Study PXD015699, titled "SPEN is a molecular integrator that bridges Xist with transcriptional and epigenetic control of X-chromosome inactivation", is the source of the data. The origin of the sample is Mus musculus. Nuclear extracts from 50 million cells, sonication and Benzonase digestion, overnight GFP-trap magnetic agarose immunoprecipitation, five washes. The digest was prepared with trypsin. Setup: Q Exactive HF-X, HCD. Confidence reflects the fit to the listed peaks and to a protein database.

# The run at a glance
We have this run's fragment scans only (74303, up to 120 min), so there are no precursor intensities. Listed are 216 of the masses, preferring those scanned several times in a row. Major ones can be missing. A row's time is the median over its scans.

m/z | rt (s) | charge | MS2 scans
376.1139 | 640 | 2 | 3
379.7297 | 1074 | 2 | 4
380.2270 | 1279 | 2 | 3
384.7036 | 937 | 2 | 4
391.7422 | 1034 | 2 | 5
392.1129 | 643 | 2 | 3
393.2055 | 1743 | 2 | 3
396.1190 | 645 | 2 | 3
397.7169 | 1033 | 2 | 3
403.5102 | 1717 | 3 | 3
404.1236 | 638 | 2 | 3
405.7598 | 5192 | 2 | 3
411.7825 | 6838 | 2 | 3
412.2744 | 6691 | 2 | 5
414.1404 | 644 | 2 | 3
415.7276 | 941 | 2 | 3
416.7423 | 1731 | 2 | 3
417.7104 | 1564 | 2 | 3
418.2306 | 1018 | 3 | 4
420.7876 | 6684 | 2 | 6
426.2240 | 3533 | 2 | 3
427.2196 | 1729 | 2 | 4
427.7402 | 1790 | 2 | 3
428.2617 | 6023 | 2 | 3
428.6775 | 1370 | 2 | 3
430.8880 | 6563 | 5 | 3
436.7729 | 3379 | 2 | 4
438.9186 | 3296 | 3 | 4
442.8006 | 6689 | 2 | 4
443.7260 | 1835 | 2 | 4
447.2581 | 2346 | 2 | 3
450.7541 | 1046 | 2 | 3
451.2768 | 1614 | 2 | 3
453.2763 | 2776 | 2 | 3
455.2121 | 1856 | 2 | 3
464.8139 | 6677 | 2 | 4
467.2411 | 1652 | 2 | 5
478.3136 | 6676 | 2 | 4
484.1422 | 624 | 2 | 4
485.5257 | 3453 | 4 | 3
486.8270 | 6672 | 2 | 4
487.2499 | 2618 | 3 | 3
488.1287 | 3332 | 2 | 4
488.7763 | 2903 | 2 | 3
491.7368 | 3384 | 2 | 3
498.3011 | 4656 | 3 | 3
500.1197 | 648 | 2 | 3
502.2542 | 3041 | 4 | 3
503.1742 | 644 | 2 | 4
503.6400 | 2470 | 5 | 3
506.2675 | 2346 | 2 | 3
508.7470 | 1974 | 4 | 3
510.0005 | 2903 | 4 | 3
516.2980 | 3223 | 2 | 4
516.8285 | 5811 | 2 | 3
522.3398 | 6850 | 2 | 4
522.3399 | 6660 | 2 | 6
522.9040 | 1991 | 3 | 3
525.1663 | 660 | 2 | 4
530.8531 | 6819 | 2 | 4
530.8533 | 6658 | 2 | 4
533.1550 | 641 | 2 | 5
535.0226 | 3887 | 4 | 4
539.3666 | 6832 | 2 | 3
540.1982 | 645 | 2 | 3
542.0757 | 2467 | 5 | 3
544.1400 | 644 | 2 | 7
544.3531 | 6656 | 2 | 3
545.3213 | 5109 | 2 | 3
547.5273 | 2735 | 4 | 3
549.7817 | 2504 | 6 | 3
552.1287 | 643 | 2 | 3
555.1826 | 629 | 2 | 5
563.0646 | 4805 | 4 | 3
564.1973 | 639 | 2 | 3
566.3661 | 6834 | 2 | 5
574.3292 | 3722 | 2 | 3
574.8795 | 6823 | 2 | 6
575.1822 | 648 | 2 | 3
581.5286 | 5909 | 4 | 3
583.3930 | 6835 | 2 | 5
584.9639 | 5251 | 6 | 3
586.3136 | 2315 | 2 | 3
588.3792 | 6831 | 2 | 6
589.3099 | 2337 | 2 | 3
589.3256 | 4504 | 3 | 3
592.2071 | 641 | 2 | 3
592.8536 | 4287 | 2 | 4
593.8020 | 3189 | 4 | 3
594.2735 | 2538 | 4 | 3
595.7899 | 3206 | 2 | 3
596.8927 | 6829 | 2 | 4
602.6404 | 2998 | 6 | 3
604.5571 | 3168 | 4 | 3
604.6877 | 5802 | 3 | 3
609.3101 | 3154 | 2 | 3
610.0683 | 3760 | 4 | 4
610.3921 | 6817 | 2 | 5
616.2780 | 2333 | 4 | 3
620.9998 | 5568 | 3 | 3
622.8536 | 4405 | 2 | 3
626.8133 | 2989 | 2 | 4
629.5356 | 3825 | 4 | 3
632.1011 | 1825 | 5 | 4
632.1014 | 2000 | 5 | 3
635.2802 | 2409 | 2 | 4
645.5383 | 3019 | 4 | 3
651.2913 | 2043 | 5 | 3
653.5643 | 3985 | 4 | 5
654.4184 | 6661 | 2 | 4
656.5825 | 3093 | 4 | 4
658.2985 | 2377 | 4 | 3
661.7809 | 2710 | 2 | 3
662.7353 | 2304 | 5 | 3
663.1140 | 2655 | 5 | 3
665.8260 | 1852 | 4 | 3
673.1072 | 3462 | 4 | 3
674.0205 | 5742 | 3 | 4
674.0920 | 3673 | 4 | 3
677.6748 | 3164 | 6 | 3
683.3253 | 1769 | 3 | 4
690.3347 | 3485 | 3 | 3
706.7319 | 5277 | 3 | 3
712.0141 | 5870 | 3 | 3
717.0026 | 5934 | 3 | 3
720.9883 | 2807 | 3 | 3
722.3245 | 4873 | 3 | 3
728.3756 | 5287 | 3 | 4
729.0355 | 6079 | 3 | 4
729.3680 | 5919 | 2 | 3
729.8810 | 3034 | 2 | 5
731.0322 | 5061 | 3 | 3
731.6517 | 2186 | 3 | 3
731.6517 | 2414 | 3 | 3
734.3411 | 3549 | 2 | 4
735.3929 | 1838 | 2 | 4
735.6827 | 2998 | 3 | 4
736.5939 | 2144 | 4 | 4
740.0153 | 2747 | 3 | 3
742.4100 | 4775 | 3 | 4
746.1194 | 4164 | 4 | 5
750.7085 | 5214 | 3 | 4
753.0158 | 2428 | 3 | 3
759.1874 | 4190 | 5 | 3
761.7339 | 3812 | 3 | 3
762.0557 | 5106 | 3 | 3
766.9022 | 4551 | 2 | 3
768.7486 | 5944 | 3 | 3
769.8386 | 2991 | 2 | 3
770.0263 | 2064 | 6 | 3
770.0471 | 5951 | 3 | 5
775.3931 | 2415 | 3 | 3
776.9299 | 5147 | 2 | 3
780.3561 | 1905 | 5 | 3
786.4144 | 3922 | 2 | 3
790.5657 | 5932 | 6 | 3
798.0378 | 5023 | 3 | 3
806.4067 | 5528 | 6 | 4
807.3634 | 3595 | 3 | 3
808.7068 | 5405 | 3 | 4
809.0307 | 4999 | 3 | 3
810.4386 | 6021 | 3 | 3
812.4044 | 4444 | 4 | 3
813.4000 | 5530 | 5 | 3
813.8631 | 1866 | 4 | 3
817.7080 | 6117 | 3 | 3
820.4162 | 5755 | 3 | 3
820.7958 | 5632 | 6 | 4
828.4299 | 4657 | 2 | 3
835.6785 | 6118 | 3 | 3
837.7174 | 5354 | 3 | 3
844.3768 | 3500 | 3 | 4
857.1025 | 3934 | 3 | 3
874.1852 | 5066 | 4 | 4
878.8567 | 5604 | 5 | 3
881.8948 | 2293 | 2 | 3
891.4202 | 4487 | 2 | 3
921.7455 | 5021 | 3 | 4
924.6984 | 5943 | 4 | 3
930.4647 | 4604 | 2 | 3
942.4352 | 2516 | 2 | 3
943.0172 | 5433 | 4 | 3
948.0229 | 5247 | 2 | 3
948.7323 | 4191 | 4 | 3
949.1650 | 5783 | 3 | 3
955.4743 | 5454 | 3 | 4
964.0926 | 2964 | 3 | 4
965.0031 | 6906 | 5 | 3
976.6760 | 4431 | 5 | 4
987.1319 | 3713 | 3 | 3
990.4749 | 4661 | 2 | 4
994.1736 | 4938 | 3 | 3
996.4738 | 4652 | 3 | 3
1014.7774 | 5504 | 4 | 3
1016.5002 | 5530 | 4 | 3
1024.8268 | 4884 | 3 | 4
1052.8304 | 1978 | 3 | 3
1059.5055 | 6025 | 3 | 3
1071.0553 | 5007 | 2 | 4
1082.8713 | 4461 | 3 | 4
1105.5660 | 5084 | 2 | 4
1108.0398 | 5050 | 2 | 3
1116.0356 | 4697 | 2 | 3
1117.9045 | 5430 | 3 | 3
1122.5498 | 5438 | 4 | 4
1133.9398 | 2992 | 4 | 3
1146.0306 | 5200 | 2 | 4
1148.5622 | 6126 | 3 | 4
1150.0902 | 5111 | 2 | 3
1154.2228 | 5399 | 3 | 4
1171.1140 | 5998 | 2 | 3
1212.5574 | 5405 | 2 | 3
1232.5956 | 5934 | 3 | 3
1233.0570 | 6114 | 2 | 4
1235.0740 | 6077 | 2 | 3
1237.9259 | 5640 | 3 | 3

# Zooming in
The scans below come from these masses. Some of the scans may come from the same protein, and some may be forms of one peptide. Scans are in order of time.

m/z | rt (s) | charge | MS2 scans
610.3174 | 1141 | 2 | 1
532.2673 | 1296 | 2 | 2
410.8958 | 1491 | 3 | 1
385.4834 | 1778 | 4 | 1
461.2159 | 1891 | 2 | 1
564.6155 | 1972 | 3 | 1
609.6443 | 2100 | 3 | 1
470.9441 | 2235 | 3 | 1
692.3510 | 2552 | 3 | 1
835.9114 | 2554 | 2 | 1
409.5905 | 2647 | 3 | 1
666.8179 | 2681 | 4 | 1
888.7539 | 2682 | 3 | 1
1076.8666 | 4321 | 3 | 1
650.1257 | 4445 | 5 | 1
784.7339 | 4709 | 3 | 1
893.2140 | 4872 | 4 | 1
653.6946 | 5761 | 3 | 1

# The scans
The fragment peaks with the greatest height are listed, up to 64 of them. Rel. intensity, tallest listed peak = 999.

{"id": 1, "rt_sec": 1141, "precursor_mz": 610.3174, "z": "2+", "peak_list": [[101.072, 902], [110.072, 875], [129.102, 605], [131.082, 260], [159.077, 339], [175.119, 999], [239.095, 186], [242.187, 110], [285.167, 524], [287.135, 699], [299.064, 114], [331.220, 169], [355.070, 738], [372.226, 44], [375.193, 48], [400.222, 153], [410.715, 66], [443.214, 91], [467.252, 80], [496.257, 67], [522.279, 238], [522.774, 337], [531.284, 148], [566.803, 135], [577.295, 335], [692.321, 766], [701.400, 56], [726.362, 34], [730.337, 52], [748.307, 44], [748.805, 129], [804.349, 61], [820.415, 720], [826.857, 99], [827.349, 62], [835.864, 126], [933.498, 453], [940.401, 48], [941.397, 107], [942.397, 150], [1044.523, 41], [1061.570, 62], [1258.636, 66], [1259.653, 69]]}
Interpreted peaks: y1 175.119, y5 577.295, y6 692.321, y7 820.415, y7^2+ 410.715, y8 933.498, y8^2+ 467.252, y9 1061.570, y9^2+ 531.284, y10^2+ 566.803, b2 159.077, b3 287.135, b4 400.222, y9-NH3 1044.523, y9-H2O^2+ 522.279, y9-NH3^2+ 522.774, a2 131.082, a4 372.226, int LK 242.187, Q immonium 101.072
Peptide candidates:
  SAQLKDTTAER (prob. 99%)
Source protein: Cytoskeleton-associated protein 2 (Ckap2, Q3V1H1)

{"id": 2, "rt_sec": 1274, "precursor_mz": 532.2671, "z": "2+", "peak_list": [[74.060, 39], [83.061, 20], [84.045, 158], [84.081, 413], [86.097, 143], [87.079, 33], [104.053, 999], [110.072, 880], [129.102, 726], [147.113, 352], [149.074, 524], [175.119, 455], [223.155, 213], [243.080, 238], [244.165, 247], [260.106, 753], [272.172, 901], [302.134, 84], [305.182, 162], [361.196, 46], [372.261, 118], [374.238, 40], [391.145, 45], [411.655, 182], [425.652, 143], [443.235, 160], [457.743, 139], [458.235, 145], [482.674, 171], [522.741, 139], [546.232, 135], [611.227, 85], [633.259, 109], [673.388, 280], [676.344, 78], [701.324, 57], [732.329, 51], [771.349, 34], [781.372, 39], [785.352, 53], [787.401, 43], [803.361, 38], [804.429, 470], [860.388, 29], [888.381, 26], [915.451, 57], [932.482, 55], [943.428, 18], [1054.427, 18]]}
Interpreted peaks: y1 147.113, y2 244.165, y3 372.261, y6 673.388, y7 804.429, y8 932.482, b2 260.106, b3 391.145, y1-H2O 129.102, y7-NH3 787.401, y8-H2O^2+ 457.743, y8-NH3^2+ 458.235, b2-NH3 243.080, int TAE 302.134, T immonium 74.060, E-H2O immonium 84.045, K-NH3 immonium 84.081, M immonium 104.053
Peptide candidates:
  MQMTAEKPK (prob. 99%)
Source protein: Cytoskeleton-associated protein 2 (Ckap2, Q3V1H1)

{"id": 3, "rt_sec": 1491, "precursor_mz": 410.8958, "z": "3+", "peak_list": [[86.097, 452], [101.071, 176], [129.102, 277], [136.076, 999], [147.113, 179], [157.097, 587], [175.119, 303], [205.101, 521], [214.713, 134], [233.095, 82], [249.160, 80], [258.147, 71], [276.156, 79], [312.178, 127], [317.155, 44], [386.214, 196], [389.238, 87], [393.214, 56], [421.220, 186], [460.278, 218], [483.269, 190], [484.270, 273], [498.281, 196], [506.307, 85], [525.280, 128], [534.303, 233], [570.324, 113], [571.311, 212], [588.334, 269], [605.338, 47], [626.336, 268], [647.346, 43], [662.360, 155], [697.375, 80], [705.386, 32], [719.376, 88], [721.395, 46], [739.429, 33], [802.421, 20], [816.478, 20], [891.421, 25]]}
Interpreted peaks: y1 175.119, y2 312.178, y4 498.281, y6 626.336, y7 697.375, b3 421.220, b4 534.303, b5 605.338, b6 662.360, y5-H2O^2+ 276.156, b8-H2O 802.421, a4 506.307, int ASV 258.147, L/I immonium 86.097, Y immonium 136.076
Peptide candidates:
  RYTIAGASVHR (prob. 99%)
Source protein: Cytoskeleton-associated protein 2 (Ckap2, Q3V1H1)
Probably co-isolated: TMQALEK [z=2] - y1 147.113, b2 233.095, y3 389.238, y4 460.278, y5 588.334, y6 719.376

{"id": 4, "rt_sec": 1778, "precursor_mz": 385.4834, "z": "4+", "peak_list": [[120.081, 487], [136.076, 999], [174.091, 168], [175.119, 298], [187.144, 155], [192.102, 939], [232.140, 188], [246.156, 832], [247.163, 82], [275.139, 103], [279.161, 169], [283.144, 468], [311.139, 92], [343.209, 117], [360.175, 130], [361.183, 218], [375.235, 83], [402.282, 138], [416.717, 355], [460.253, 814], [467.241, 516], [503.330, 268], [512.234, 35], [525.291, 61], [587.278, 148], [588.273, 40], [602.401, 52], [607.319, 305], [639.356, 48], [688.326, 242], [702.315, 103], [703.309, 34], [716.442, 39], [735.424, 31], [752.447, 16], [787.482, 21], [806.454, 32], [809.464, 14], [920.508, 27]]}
Interpreted peaks: y3 402.282, y4 503.330, y5 602.401, y6 716.442, y7 787.482, b6 639.356, b7 752.447, b7-NH3 735.424, b8-NH3 806.454, b9-NH3 920.508, b9-H2O^2+ 460.253
Peptide candidates:
  QGLSRPLANVTVRK (prob. 90%)
Source protein: Cytoskeleton-associated protein 2 (Ckap2, Q3V1H1)

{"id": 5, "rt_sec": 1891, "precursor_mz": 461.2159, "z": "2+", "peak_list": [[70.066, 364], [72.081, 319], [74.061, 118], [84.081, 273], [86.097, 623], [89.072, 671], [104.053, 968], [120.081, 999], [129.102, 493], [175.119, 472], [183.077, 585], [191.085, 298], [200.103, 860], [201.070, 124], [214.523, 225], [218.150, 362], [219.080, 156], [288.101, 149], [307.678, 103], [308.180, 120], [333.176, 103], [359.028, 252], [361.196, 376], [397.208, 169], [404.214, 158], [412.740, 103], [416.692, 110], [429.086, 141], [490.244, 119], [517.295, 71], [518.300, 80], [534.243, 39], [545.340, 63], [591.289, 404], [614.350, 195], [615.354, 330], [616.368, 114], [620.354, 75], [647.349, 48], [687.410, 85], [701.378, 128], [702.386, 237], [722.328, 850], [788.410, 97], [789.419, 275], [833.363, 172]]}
Interpreted peaks: y1 175.119, y2 361.196, y3 490.244, y4 591.289, y5 722.328, b2 200.103, y6-NH3 833.363, y6-H2O^2+ 416.692, b2-NH3 183.077, T immonium 74.061, M immonium 104.053
Peptide candidates:
  AQMTEWR (prob. 99%)
Source protein: Cytoskeleton-associated protein 2 (Ckap2, Q3V1H1)
Probably co-isolated: MSSPLADAK [z=2] - y2 218.150, b2 219.080, y3 333.176, y4 404.214, y5 517.295, y6 614.350, y7 701.378, y8 788.410

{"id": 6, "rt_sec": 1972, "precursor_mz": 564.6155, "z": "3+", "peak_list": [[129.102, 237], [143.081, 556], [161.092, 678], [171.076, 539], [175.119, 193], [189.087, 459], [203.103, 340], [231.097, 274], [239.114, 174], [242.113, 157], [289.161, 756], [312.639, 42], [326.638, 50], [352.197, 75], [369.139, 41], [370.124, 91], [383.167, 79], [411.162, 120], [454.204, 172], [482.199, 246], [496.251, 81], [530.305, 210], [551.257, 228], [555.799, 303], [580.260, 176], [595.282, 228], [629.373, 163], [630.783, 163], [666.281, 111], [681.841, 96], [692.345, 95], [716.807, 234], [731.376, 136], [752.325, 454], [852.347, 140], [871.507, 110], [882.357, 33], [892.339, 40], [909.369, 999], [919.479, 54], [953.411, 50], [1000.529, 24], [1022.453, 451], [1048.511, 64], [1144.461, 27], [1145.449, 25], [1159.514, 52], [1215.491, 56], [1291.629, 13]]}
Interpreted peaks: y6 692.345, y8 919.479, y9 1048.511, y11 1291.629, y12^2+ 681.841, y13^2+ 731.376, b2 231.097, y1-H2O 129.102, a2 203.103
Peptide candidates:
  TEVADKENIESTVEK (prob. 90%)
Source protein: Cytoskeleton-associated protein 2 (Ckap2, Q3V1H1)

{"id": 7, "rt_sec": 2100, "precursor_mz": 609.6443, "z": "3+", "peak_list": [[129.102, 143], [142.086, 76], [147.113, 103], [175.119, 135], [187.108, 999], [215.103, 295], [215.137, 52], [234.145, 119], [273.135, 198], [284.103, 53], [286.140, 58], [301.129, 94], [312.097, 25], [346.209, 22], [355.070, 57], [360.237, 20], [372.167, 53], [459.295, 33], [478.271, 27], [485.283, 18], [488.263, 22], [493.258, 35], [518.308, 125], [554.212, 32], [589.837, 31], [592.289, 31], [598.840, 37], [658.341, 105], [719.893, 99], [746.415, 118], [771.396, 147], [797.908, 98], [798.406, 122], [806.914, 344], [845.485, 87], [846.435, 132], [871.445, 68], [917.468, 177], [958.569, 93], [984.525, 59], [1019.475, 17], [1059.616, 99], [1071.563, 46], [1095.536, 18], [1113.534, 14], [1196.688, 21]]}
Interpreted peaks: y1 175.119, y4 518.308, y6 746.415, y7 845.485, y8 958.569, y9 1059.616, y10^2+ 598.840, y13^2+ 719.893, y14^2+ 771.396, y15^2+ 806.914, b2 215.103, b3 286.140, y10-H2O^2+ 589.837, y15-H2O^2+ 797.908, y15-NH3^2+ 798.406, a2 187.108, int TL 215.137
Peptide candidates:
  DVACGANHTLVLDSQKR (prob. 99%)
Source protein: Protein RCC2 (Rcc2, Q8BK67)
Probably co-isolated: NWASGQDLQAK [z=2] - y1 147.113, b2 301.129, y3 346.209, b3 372.167, y4 459.295, y8 846.435, y9 917.468

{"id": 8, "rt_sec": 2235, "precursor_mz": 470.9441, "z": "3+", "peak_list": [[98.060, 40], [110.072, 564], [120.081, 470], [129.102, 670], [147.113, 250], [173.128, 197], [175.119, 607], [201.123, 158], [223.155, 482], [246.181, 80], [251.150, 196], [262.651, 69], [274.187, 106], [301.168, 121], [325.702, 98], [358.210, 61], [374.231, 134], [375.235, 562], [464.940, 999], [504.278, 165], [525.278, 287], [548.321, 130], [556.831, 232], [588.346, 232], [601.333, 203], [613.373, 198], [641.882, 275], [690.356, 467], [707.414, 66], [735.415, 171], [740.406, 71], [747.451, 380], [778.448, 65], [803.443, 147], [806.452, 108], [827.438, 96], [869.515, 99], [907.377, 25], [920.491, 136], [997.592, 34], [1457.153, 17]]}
Compared with scan 4, this peptide measures about 128.09 Da lighter. Shifted by that mass: that scan's y3 to 274.187 (y2 here), y4 to 375.235 (y3 here), y6 to 588.346 (y5 here).
Interpreted peaks: y1 175.119, y2 274.187, y3 375.235, y5 588.346, y8 869.515, y10^2+ 556.831, y11^2+ 613.373, y12^2+ 641.882, y3-NH3 358.210, y10-NH3^2+ 548.321, b5-NH3 525.278, b5-H2O^2+ 262.651, b7-NH3 735.415, b8-NH3 806.452, b9-NH3 920.491, p-H2O^3+ 464.940, int LS-CO 173.128, int LS 201.123
Peptide candidates:
  QGLSRPLANVTVR (prob. 99%)
Source protein: Cytoskeleton-associated protein 2 (Ckap2, Q3V1H1)

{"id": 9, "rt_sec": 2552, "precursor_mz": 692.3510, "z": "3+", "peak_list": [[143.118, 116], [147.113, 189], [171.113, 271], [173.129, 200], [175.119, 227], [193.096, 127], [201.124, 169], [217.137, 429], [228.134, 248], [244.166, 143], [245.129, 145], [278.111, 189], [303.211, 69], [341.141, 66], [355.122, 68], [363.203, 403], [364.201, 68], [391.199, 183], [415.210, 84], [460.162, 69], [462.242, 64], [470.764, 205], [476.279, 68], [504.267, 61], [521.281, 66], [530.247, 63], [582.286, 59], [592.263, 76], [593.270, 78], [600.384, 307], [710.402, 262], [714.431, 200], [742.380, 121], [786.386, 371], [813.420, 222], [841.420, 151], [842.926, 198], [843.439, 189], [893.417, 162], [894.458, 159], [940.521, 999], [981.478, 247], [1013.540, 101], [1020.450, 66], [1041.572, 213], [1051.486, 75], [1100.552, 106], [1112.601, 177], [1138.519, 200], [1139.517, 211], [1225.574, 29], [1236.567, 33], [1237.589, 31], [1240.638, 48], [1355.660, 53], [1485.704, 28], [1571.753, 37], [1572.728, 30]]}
Interpreted peaks: y1 147.113, y2 303.211, y5 600.384, y6 714.431, y8 940.521, y8^2+ 470.764, y9 1041.572, y9^2+ 521.281, y10 1112.601, y14 1571.753, y14^2+ 786.386, y15^2+ 842.926, y18^2+ 981.478, b2 171.113, b3 228.134, b4 391.199, b15 1572.728, y8-NH3^2+ 462.242, a2 143.118, a4 363.203, int LS-CO 173.129, int LS 201.124
Peptide candidates:
  LGGYLSEDQATPENPTVRK (prob. 99%)
Source protein: DnaJ heat shock protein family (Hsp40) member C13 (Dnajc13, D4AFX7)
Probably co-isolated: MLSSAYISDHMK [z=2] - y3 415.210, y7 893.417, y9 1051.486, y10 1138.519

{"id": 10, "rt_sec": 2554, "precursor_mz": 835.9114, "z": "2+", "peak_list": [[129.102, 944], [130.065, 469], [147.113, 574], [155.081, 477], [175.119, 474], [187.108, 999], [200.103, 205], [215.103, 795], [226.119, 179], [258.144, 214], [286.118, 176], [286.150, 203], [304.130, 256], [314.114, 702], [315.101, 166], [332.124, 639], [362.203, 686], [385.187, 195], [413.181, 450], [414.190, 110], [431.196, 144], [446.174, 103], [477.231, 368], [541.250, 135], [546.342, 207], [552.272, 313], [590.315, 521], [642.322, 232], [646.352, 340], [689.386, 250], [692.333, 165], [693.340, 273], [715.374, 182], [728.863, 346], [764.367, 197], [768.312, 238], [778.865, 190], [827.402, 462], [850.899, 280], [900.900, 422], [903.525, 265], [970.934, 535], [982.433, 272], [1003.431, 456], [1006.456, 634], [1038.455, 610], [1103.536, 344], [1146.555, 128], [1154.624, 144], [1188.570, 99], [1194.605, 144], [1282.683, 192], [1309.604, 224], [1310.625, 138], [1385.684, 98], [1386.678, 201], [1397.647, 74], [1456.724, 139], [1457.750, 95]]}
Relative to scan 7, this peptide measures about 156.10 Da lighter. The peaks in common include scan 7's b2. Shifted by that mass, divided by the ion's charge: scan 7's y4 to 362.203 (y3 here), y6 to 590.315 (y5 here), y7 to 689.386 (y6 here), y9 to 903.525 (y8 here), y14^2+ to 693.340 (y13^2+ here).
Interpreted peaks: y1 147.113, y3 362.203, y4 477.231, y5 590.315, y6 689.386, y8 903.525, y10 1154.624, y12 1282.683, y13 1385.684, y13^2+ 693.340, y14 1456.724, y14^2+ 728.863, b2 215.103, b5 446.174, b8 768.312, b10 982.433, b11^2+ 541.250, b12 1194.605, b13 1309.604, y1-H2O 129.102, a2 187.108, a3 258.144, p-NH3^2+ 827.402
Peptide candidates:
  DVACGANHTLVLDSQK (prob. 99%)
Source protein: Protein RCC2 (Rcc2, Q8BK67)

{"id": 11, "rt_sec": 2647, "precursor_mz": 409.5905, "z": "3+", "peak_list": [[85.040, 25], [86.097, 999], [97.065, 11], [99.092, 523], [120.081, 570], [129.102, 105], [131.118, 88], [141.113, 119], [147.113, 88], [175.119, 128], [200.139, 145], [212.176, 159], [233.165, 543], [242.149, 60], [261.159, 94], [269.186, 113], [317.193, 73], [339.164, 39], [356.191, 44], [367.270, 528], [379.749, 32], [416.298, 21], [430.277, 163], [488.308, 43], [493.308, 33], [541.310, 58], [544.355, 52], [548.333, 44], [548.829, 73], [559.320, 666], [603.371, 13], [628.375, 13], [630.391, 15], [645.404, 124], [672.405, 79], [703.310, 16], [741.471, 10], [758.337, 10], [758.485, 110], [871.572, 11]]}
Interpreted peaks: y1 147.113, y3 416.298, y4 544.355, y5 645.404, y6 758.485, y6^2+ 379.749, y7 871.572, y8^2+ 493.308, b2 242.149, b3 356.191, y1-H2O 129.102, y3-NH3^2+ 200.139, y5-NH3 628.375, y9-H2O^2+ 548.333, y9-NH3^2+ 548.829, b3-NH3 339.164, L/I immonium 86.097
Peptide candidates:
  LQNILTQLRK (prob. 99%)
Source protein: Chromodomain-helicase-DNA-binding protein 1-like (Chd1l, Q9CXF7)
Probably co-isolated: FIEIAAR [z=2] - y1 175.119, b2 261.159, y3 317.193, y4 430.277, y5 559.320, y6 672.405

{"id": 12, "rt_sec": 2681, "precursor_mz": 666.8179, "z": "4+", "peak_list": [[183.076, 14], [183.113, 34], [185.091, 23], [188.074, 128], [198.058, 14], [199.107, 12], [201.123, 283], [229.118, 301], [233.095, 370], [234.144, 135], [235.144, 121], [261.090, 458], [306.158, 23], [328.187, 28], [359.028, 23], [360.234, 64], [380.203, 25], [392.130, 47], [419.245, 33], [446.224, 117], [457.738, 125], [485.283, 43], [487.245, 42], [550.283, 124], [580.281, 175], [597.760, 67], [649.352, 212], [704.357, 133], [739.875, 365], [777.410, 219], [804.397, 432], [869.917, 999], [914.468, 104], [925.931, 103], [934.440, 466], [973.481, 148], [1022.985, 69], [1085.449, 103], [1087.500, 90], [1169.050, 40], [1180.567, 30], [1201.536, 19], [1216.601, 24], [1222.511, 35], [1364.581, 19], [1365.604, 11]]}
Interpreted peaks: y2 234.144, y4 446.224, y9 973.481, y9^2+ 487.245, y11 1216.601, y18^2+ 1022.985, y19^2+ 1087.500, b2 229.118, b3 328.187, y14-H2O^2+ 777.410, a2 201.123
Peptide candidates:
  VEVYEDDQDNKIKDPDLTTPDSK (prob. 90%)
Source protein: Cytoskeleton-associated protein 2 (Ckap2, Q3V1H1)

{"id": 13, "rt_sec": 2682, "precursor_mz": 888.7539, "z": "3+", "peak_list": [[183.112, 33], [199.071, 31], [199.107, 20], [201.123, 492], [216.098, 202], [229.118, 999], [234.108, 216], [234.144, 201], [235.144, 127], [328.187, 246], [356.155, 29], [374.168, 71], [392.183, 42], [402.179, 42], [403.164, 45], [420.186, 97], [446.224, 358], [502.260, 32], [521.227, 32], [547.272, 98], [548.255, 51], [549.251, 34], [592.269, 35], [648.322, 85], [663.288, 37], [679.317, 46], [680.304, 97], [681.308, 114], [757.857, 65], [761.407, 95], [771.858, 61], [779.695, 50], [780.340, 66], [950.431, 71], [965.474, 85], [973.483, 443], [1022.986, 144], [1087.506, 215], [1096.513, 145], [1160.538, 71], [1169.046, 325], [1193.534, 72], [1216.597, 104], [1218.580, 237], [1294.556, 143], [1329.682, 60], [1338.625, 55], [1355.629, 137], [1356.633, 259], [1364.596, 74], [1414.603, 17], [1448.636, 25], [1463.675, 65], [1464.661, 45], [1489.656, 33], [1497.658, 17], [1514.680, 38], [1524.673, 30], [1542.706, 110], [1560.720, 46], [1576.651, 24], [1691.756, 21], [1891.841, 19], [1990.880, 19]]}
Same neutral mass as scan 12, in a different charge state and at about the same time. Shared peaks include scan 12's b2, b3, y2, y4, y9, y11, y18^2+ and y19^2+.
Interpreted peaks: y2 234.144, y4 446.224, y5 547.272, y6 648.322, y7 761.407, y9 973.483, y11 1216.597, y12 1329.682, y17^2+ 965.474, y18^2+ 1022.986, y19^2+ 1087.506, y20^2+ 1169.046, y20^3+ 779.695, y21^2+ 1218.580, b2 229.118, b3 328.187, y20-NH3^2+ 1160.538, a2 201.123, int TP 199.107, int EVY-H2O 374.168, int EVY 392.183, int EVYE 521.227
Peptide candidates:
  VEVYEDDQDNKIKDPDLTTPDSK (prob. 99%)
Source protein: Cytoskeleton-associated protein 2 (Ckap2, Q3V1H1)

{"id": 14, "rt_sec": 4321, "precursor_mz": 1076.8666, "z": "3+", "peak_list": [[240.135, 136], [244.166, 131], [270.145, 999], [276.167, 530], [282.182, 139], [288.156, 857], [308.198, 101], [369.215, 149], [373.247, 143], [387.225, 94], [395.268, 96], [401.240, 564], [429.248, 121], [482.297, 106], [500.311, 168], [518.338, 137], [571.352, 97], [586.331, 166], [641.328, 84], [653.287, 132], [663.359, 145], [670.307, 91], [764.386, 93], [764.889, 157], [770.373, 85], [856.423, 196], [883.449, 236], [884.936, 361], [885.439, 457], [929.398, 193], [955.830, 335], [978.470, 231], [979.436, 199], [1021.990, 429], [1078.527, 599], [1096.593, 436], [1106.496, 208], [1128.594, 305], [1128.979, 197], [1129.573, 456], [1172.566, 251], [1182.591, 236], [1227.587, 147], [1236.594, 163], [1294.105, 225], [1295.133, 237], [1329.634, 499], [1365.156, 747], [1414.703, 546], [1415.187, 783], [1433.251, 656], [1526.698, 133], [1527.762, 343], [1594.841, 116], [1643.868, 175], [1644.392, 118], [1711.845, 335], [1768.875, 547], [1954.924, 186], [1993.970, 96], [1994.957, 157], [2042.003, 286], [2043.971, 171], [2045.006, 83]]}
Interpreted peaks: y2 244.166, y6 663.359, y8 883.449, y11 1182.591, y14 1527.762, y14^2+ 764.386, y16 1711.845, y16^2+ 856.423, y17 1768.875, y17^2+ 884.936, y18 1954.924, y19 2042.003, y23^2+ 1236.594, y24^2+ 1294.105, y26^2+ 1365.156, y27^2+ 1414.703, b3 288.156, b4 401.240, b5 500.311, b6 571.352, y23-H2O^2+ 1227.587, b3-H2O 270.145, b5-H2O 482.297, a4 373.247, y14^2+ M+1 764.889, y17^2+ M+1 885.439
Peptide candidates:
  SSIIVAADESTISWGPSPTFGELGYGD[Dehydrated]HKPK (prob. 80%)
Source protein: Protein RCC2 (Rcc2, Q8BK67), if the peptide is right

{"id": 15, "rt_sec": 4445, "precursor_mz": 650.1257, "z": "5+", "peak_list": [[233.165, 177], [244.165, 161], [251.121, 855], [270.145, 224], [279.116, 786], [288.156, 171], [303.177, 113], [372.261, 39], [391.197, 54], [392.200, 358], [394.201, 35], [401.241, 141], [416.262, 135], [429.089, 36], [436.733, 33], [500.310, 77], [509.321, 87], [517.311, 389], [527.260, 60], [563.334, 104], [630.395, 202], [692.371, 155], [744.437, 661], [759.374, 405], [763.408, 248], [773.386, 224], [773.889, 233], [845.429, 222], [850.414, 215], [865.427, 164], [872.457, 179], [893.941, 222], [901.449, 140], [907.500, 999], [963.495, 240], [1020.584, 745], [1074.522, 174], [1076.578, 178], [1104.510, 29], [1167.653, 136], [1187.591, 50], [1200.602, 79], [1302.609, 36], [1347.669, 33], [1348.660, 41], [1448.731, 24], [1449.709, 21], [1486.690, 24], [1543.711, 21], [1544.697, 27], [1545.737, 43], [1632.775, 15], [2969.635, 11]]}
Interpreted peaks: y2 244.165, y3 372.261, y4 509.321, y8 901.449, y11 1200.602, y12 1347.669, y13 1448.731, y14^2+ 773.386, y15 1632.775, y16^2+ 865.427, y17^2+ 893.941, b3 288.156, b4 401.241, b5 500.310, b11 1074.522, b3-H2O 270.145, y14^2+ M+1 773.889
Peptide candidates:
  SSIIVAADESTISWGPSPTFGELGYGDHKPK (prob. 99%)
Source protein: Protein RCC2 (Rcc2, Q8BK67)
Probably co-isolated: MFLYNLTLQR [z=2] - b2 279.116, y2 303.177, b3 392.200, y3 416.262, y4 517.311, y5 630.395, y6 744.437, y7 907.500, y8 1020.584, y9 1167.653

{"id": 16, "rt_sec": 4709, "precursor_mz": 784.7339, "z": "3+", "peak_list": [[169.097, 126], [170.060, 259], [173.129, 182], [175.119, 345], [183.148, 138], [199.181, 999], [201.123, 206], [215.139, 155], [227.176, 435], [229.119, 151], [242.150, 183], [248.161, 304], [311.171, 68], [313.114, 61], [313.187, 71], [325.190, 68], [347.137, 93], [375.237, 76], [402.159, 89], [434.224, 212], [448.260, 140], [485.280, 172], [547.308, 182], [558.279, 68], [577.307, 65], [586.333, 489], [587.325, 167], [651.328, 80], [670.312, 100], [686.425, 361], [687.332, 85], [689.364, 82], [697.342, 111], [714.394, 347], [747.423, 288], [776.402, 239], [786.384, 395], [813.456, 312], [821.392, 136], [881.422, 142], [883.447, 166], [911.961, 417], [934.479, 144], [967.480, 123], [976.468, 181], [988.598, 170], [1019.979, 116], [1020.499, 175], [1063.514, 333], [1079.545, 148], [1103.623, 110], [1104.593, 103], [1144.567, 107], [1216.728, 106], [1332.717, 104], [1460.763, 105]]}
Interpreted peaks: y2 248.161, y4 434.224, y5 547.308, y7 747.423, y9 988.598, y10 1103.623, y11 1216.728, y13 1460.763, y16^2+ 883.447, y17^2+ 911.961, y18^2+ 976.468, y19^2+ 1019.979, y20^2+ 1063.514, b2 227.176, y18-H2O^2+ 967.480, a2 199.181
Peptide candidates:
  LLSSEGSSMEDIDLKSILGETK (prob. 99%)
Source protein: Chromodomain-helicase-DNA-binding protein 1-like (Chd1l, Q9CXF7)

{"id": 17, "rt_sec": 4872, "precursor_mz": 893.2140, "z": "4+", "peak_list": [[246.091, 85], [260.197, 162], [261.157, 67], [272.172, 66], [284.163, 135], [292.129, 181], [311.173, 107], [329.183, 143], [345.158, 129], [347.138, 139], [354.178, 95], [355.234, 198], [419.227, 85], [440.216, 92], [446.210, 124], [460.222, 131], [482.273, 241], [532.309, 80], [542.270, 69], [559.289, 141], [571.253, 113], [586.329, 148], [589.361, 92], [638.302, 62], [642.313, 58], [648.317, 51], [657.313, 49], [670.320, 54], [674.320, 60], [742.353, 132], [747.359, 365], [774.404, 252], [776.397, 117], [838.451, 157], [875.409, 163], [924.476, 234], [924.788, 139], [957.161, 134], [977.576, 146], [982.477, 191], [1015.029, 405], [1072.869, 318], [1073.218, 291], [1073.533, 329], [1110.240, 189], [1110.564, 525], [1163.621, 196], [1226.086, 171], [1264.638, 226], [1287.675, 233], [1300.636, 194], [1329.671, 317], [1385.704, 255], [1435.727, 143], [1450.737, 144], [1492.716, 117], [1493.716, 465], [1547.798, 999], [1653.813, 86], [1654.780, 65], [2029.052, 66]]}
Interpreted peaks: y2 260.197, y5 589.361, y8 977.576, y10 1163.621, y13 1450.737, y14 1547.798, y14^2+ 774.404, y15^2+ 838.451, y19 2029.052, y19^2+ 1015.029, y24^2+ 1264.638, y26^2+ 1385.704, y27^3+ 957.161, y31^3+ 1110.240, b3 355.234, int LTN-H2O 311.173, int LTN 329.183, int NMV 345.158, int TNM 347.138, int PGAQ 354.178, int TNMV 446.210, int LTNM 460.222, int PGAQK 482.273
Peptide candidates:
  LQLTNMVIEGGHFTPGAQKPSAEADFQLSEILK (prob. 90%)
Source protein: Chromodomain-helicase-DNA-binding protein 1-like (Chd1l, Q9CXF7)

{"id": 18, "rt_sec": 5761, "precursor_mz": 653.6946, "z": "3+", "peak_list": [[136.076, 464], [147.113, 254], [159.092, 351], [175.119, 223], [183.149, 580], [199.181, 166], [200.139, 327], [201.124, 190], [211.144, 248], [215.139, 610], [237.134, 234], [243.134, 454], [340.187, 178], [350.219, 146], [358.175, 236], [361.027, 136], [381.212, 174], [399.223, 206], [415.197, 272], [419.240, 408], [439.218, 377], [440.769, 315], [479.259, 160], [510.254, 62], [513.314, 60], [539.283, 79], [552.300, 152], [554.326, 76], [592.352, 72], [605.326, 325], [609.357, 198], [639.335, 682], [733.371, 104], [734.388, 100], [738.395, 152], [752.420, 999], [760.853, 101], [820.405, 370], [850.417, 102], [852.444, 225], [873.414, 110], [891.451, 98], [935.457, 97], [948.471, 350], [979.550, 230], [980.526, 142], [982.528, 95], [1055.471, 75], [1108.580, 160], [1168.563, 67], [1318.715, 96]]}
Interpreted peaks: y1 147.113, y3 439.218, y4 552.300, y5 639.335, y6 752.420, y8 979.550, y9 1108.580, y11 1318.715, b2 243.134, b3 340.187, b5 554.326, b7 738.395, b9 980.526, a2 215.139, int PI-CO 183.149, int IS 201.124, int PI 211.144, int PITS 399.223, int PITSPI 609.357, Y immonium 136.076
Peptide candidates:
  IEPITSPIENIISIYEK (prob. 99%)
Source protein: Cytoskeleton-associated protein 2 (Ckap2, Q3V1H1)

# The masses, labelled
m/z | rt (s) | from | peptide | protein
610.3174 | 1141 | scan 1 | SAQLKDTTAER | Ckap2
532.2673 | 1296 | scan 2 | MQMTAEKPK | Ckap2
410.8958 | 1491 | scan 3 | RYTIAGASVHR | Ckap2
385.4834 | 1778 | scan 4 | QGLSRPLANVTVRK | Ckap2
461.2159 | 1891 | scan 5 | AQMTEWR | Ckap2
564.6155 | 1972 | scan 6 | TEVADKENIESTVEK | Ckap2
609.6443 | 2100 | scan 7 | DVACGANHTLVLDSQKR | Rcc2
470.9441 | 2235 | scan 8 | QGLSRPLANVTVR | Ckap2
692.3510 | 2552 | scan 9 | LGGYLSEDQATPENPTVRK | Dnajc13
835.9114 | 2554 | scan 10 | DVACGANHTLVLDSQK | Rcc2
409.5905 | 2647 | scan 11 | LQNILTQLRK | Chd1l
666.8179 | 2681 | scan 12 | VEVYEDDQDNKIKDPDLTTPDSK | Ckap2
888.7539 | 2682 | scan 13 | VEVYEDDQDNKIKDPDLTTPDSK | Ckap2
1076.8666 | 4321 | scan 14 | SSIIVAADESTISWGPSPTFGELGYGD[Dehydrated]HKPK (uncertain) | Rcc2, if the peptide is right
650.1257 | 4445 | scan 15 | SSIIVAADESTISWGPSPTFGELGYGDHKPK | Rcc2
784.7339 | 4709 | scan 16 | LLSSEGSSMEDIDLKSILGETK | Chd1l
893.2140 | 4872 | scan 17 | LQLTNMVIEGGHFTPGAQKPSAEADFQLSEILK | Chd1l
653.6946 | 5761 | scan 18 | IEPITSPIENIISIYEK | Ckap2

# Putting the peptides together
- Scans 1, 2, 3, 4, 5, 6, 8, 12, 13 and 18: 9 peptides of Cytoskeleton-associated protein 2 (Ckap2, Q3V1H1). These scans cover residues 86-100, 153-161, 267-280, 335-356, 358-364, 459-475 and 543-565 of its 664 residues.
- Scans 7, 10 and 15: 3 peptides of Protein RCC2 (Rcc2, Q8BK67). These scans cover residues 332-348 and 438-468 of its 520 residues. Scan 14 may belong here too.
- Scans 11, 16 and 17: 3 peptides of Chromodomain-helicase-DNA-binding protein 1-like (Chd1l, Q9CXF7). These scans cover residues 305-314, 481-513 and 519-540 of its 900 residues.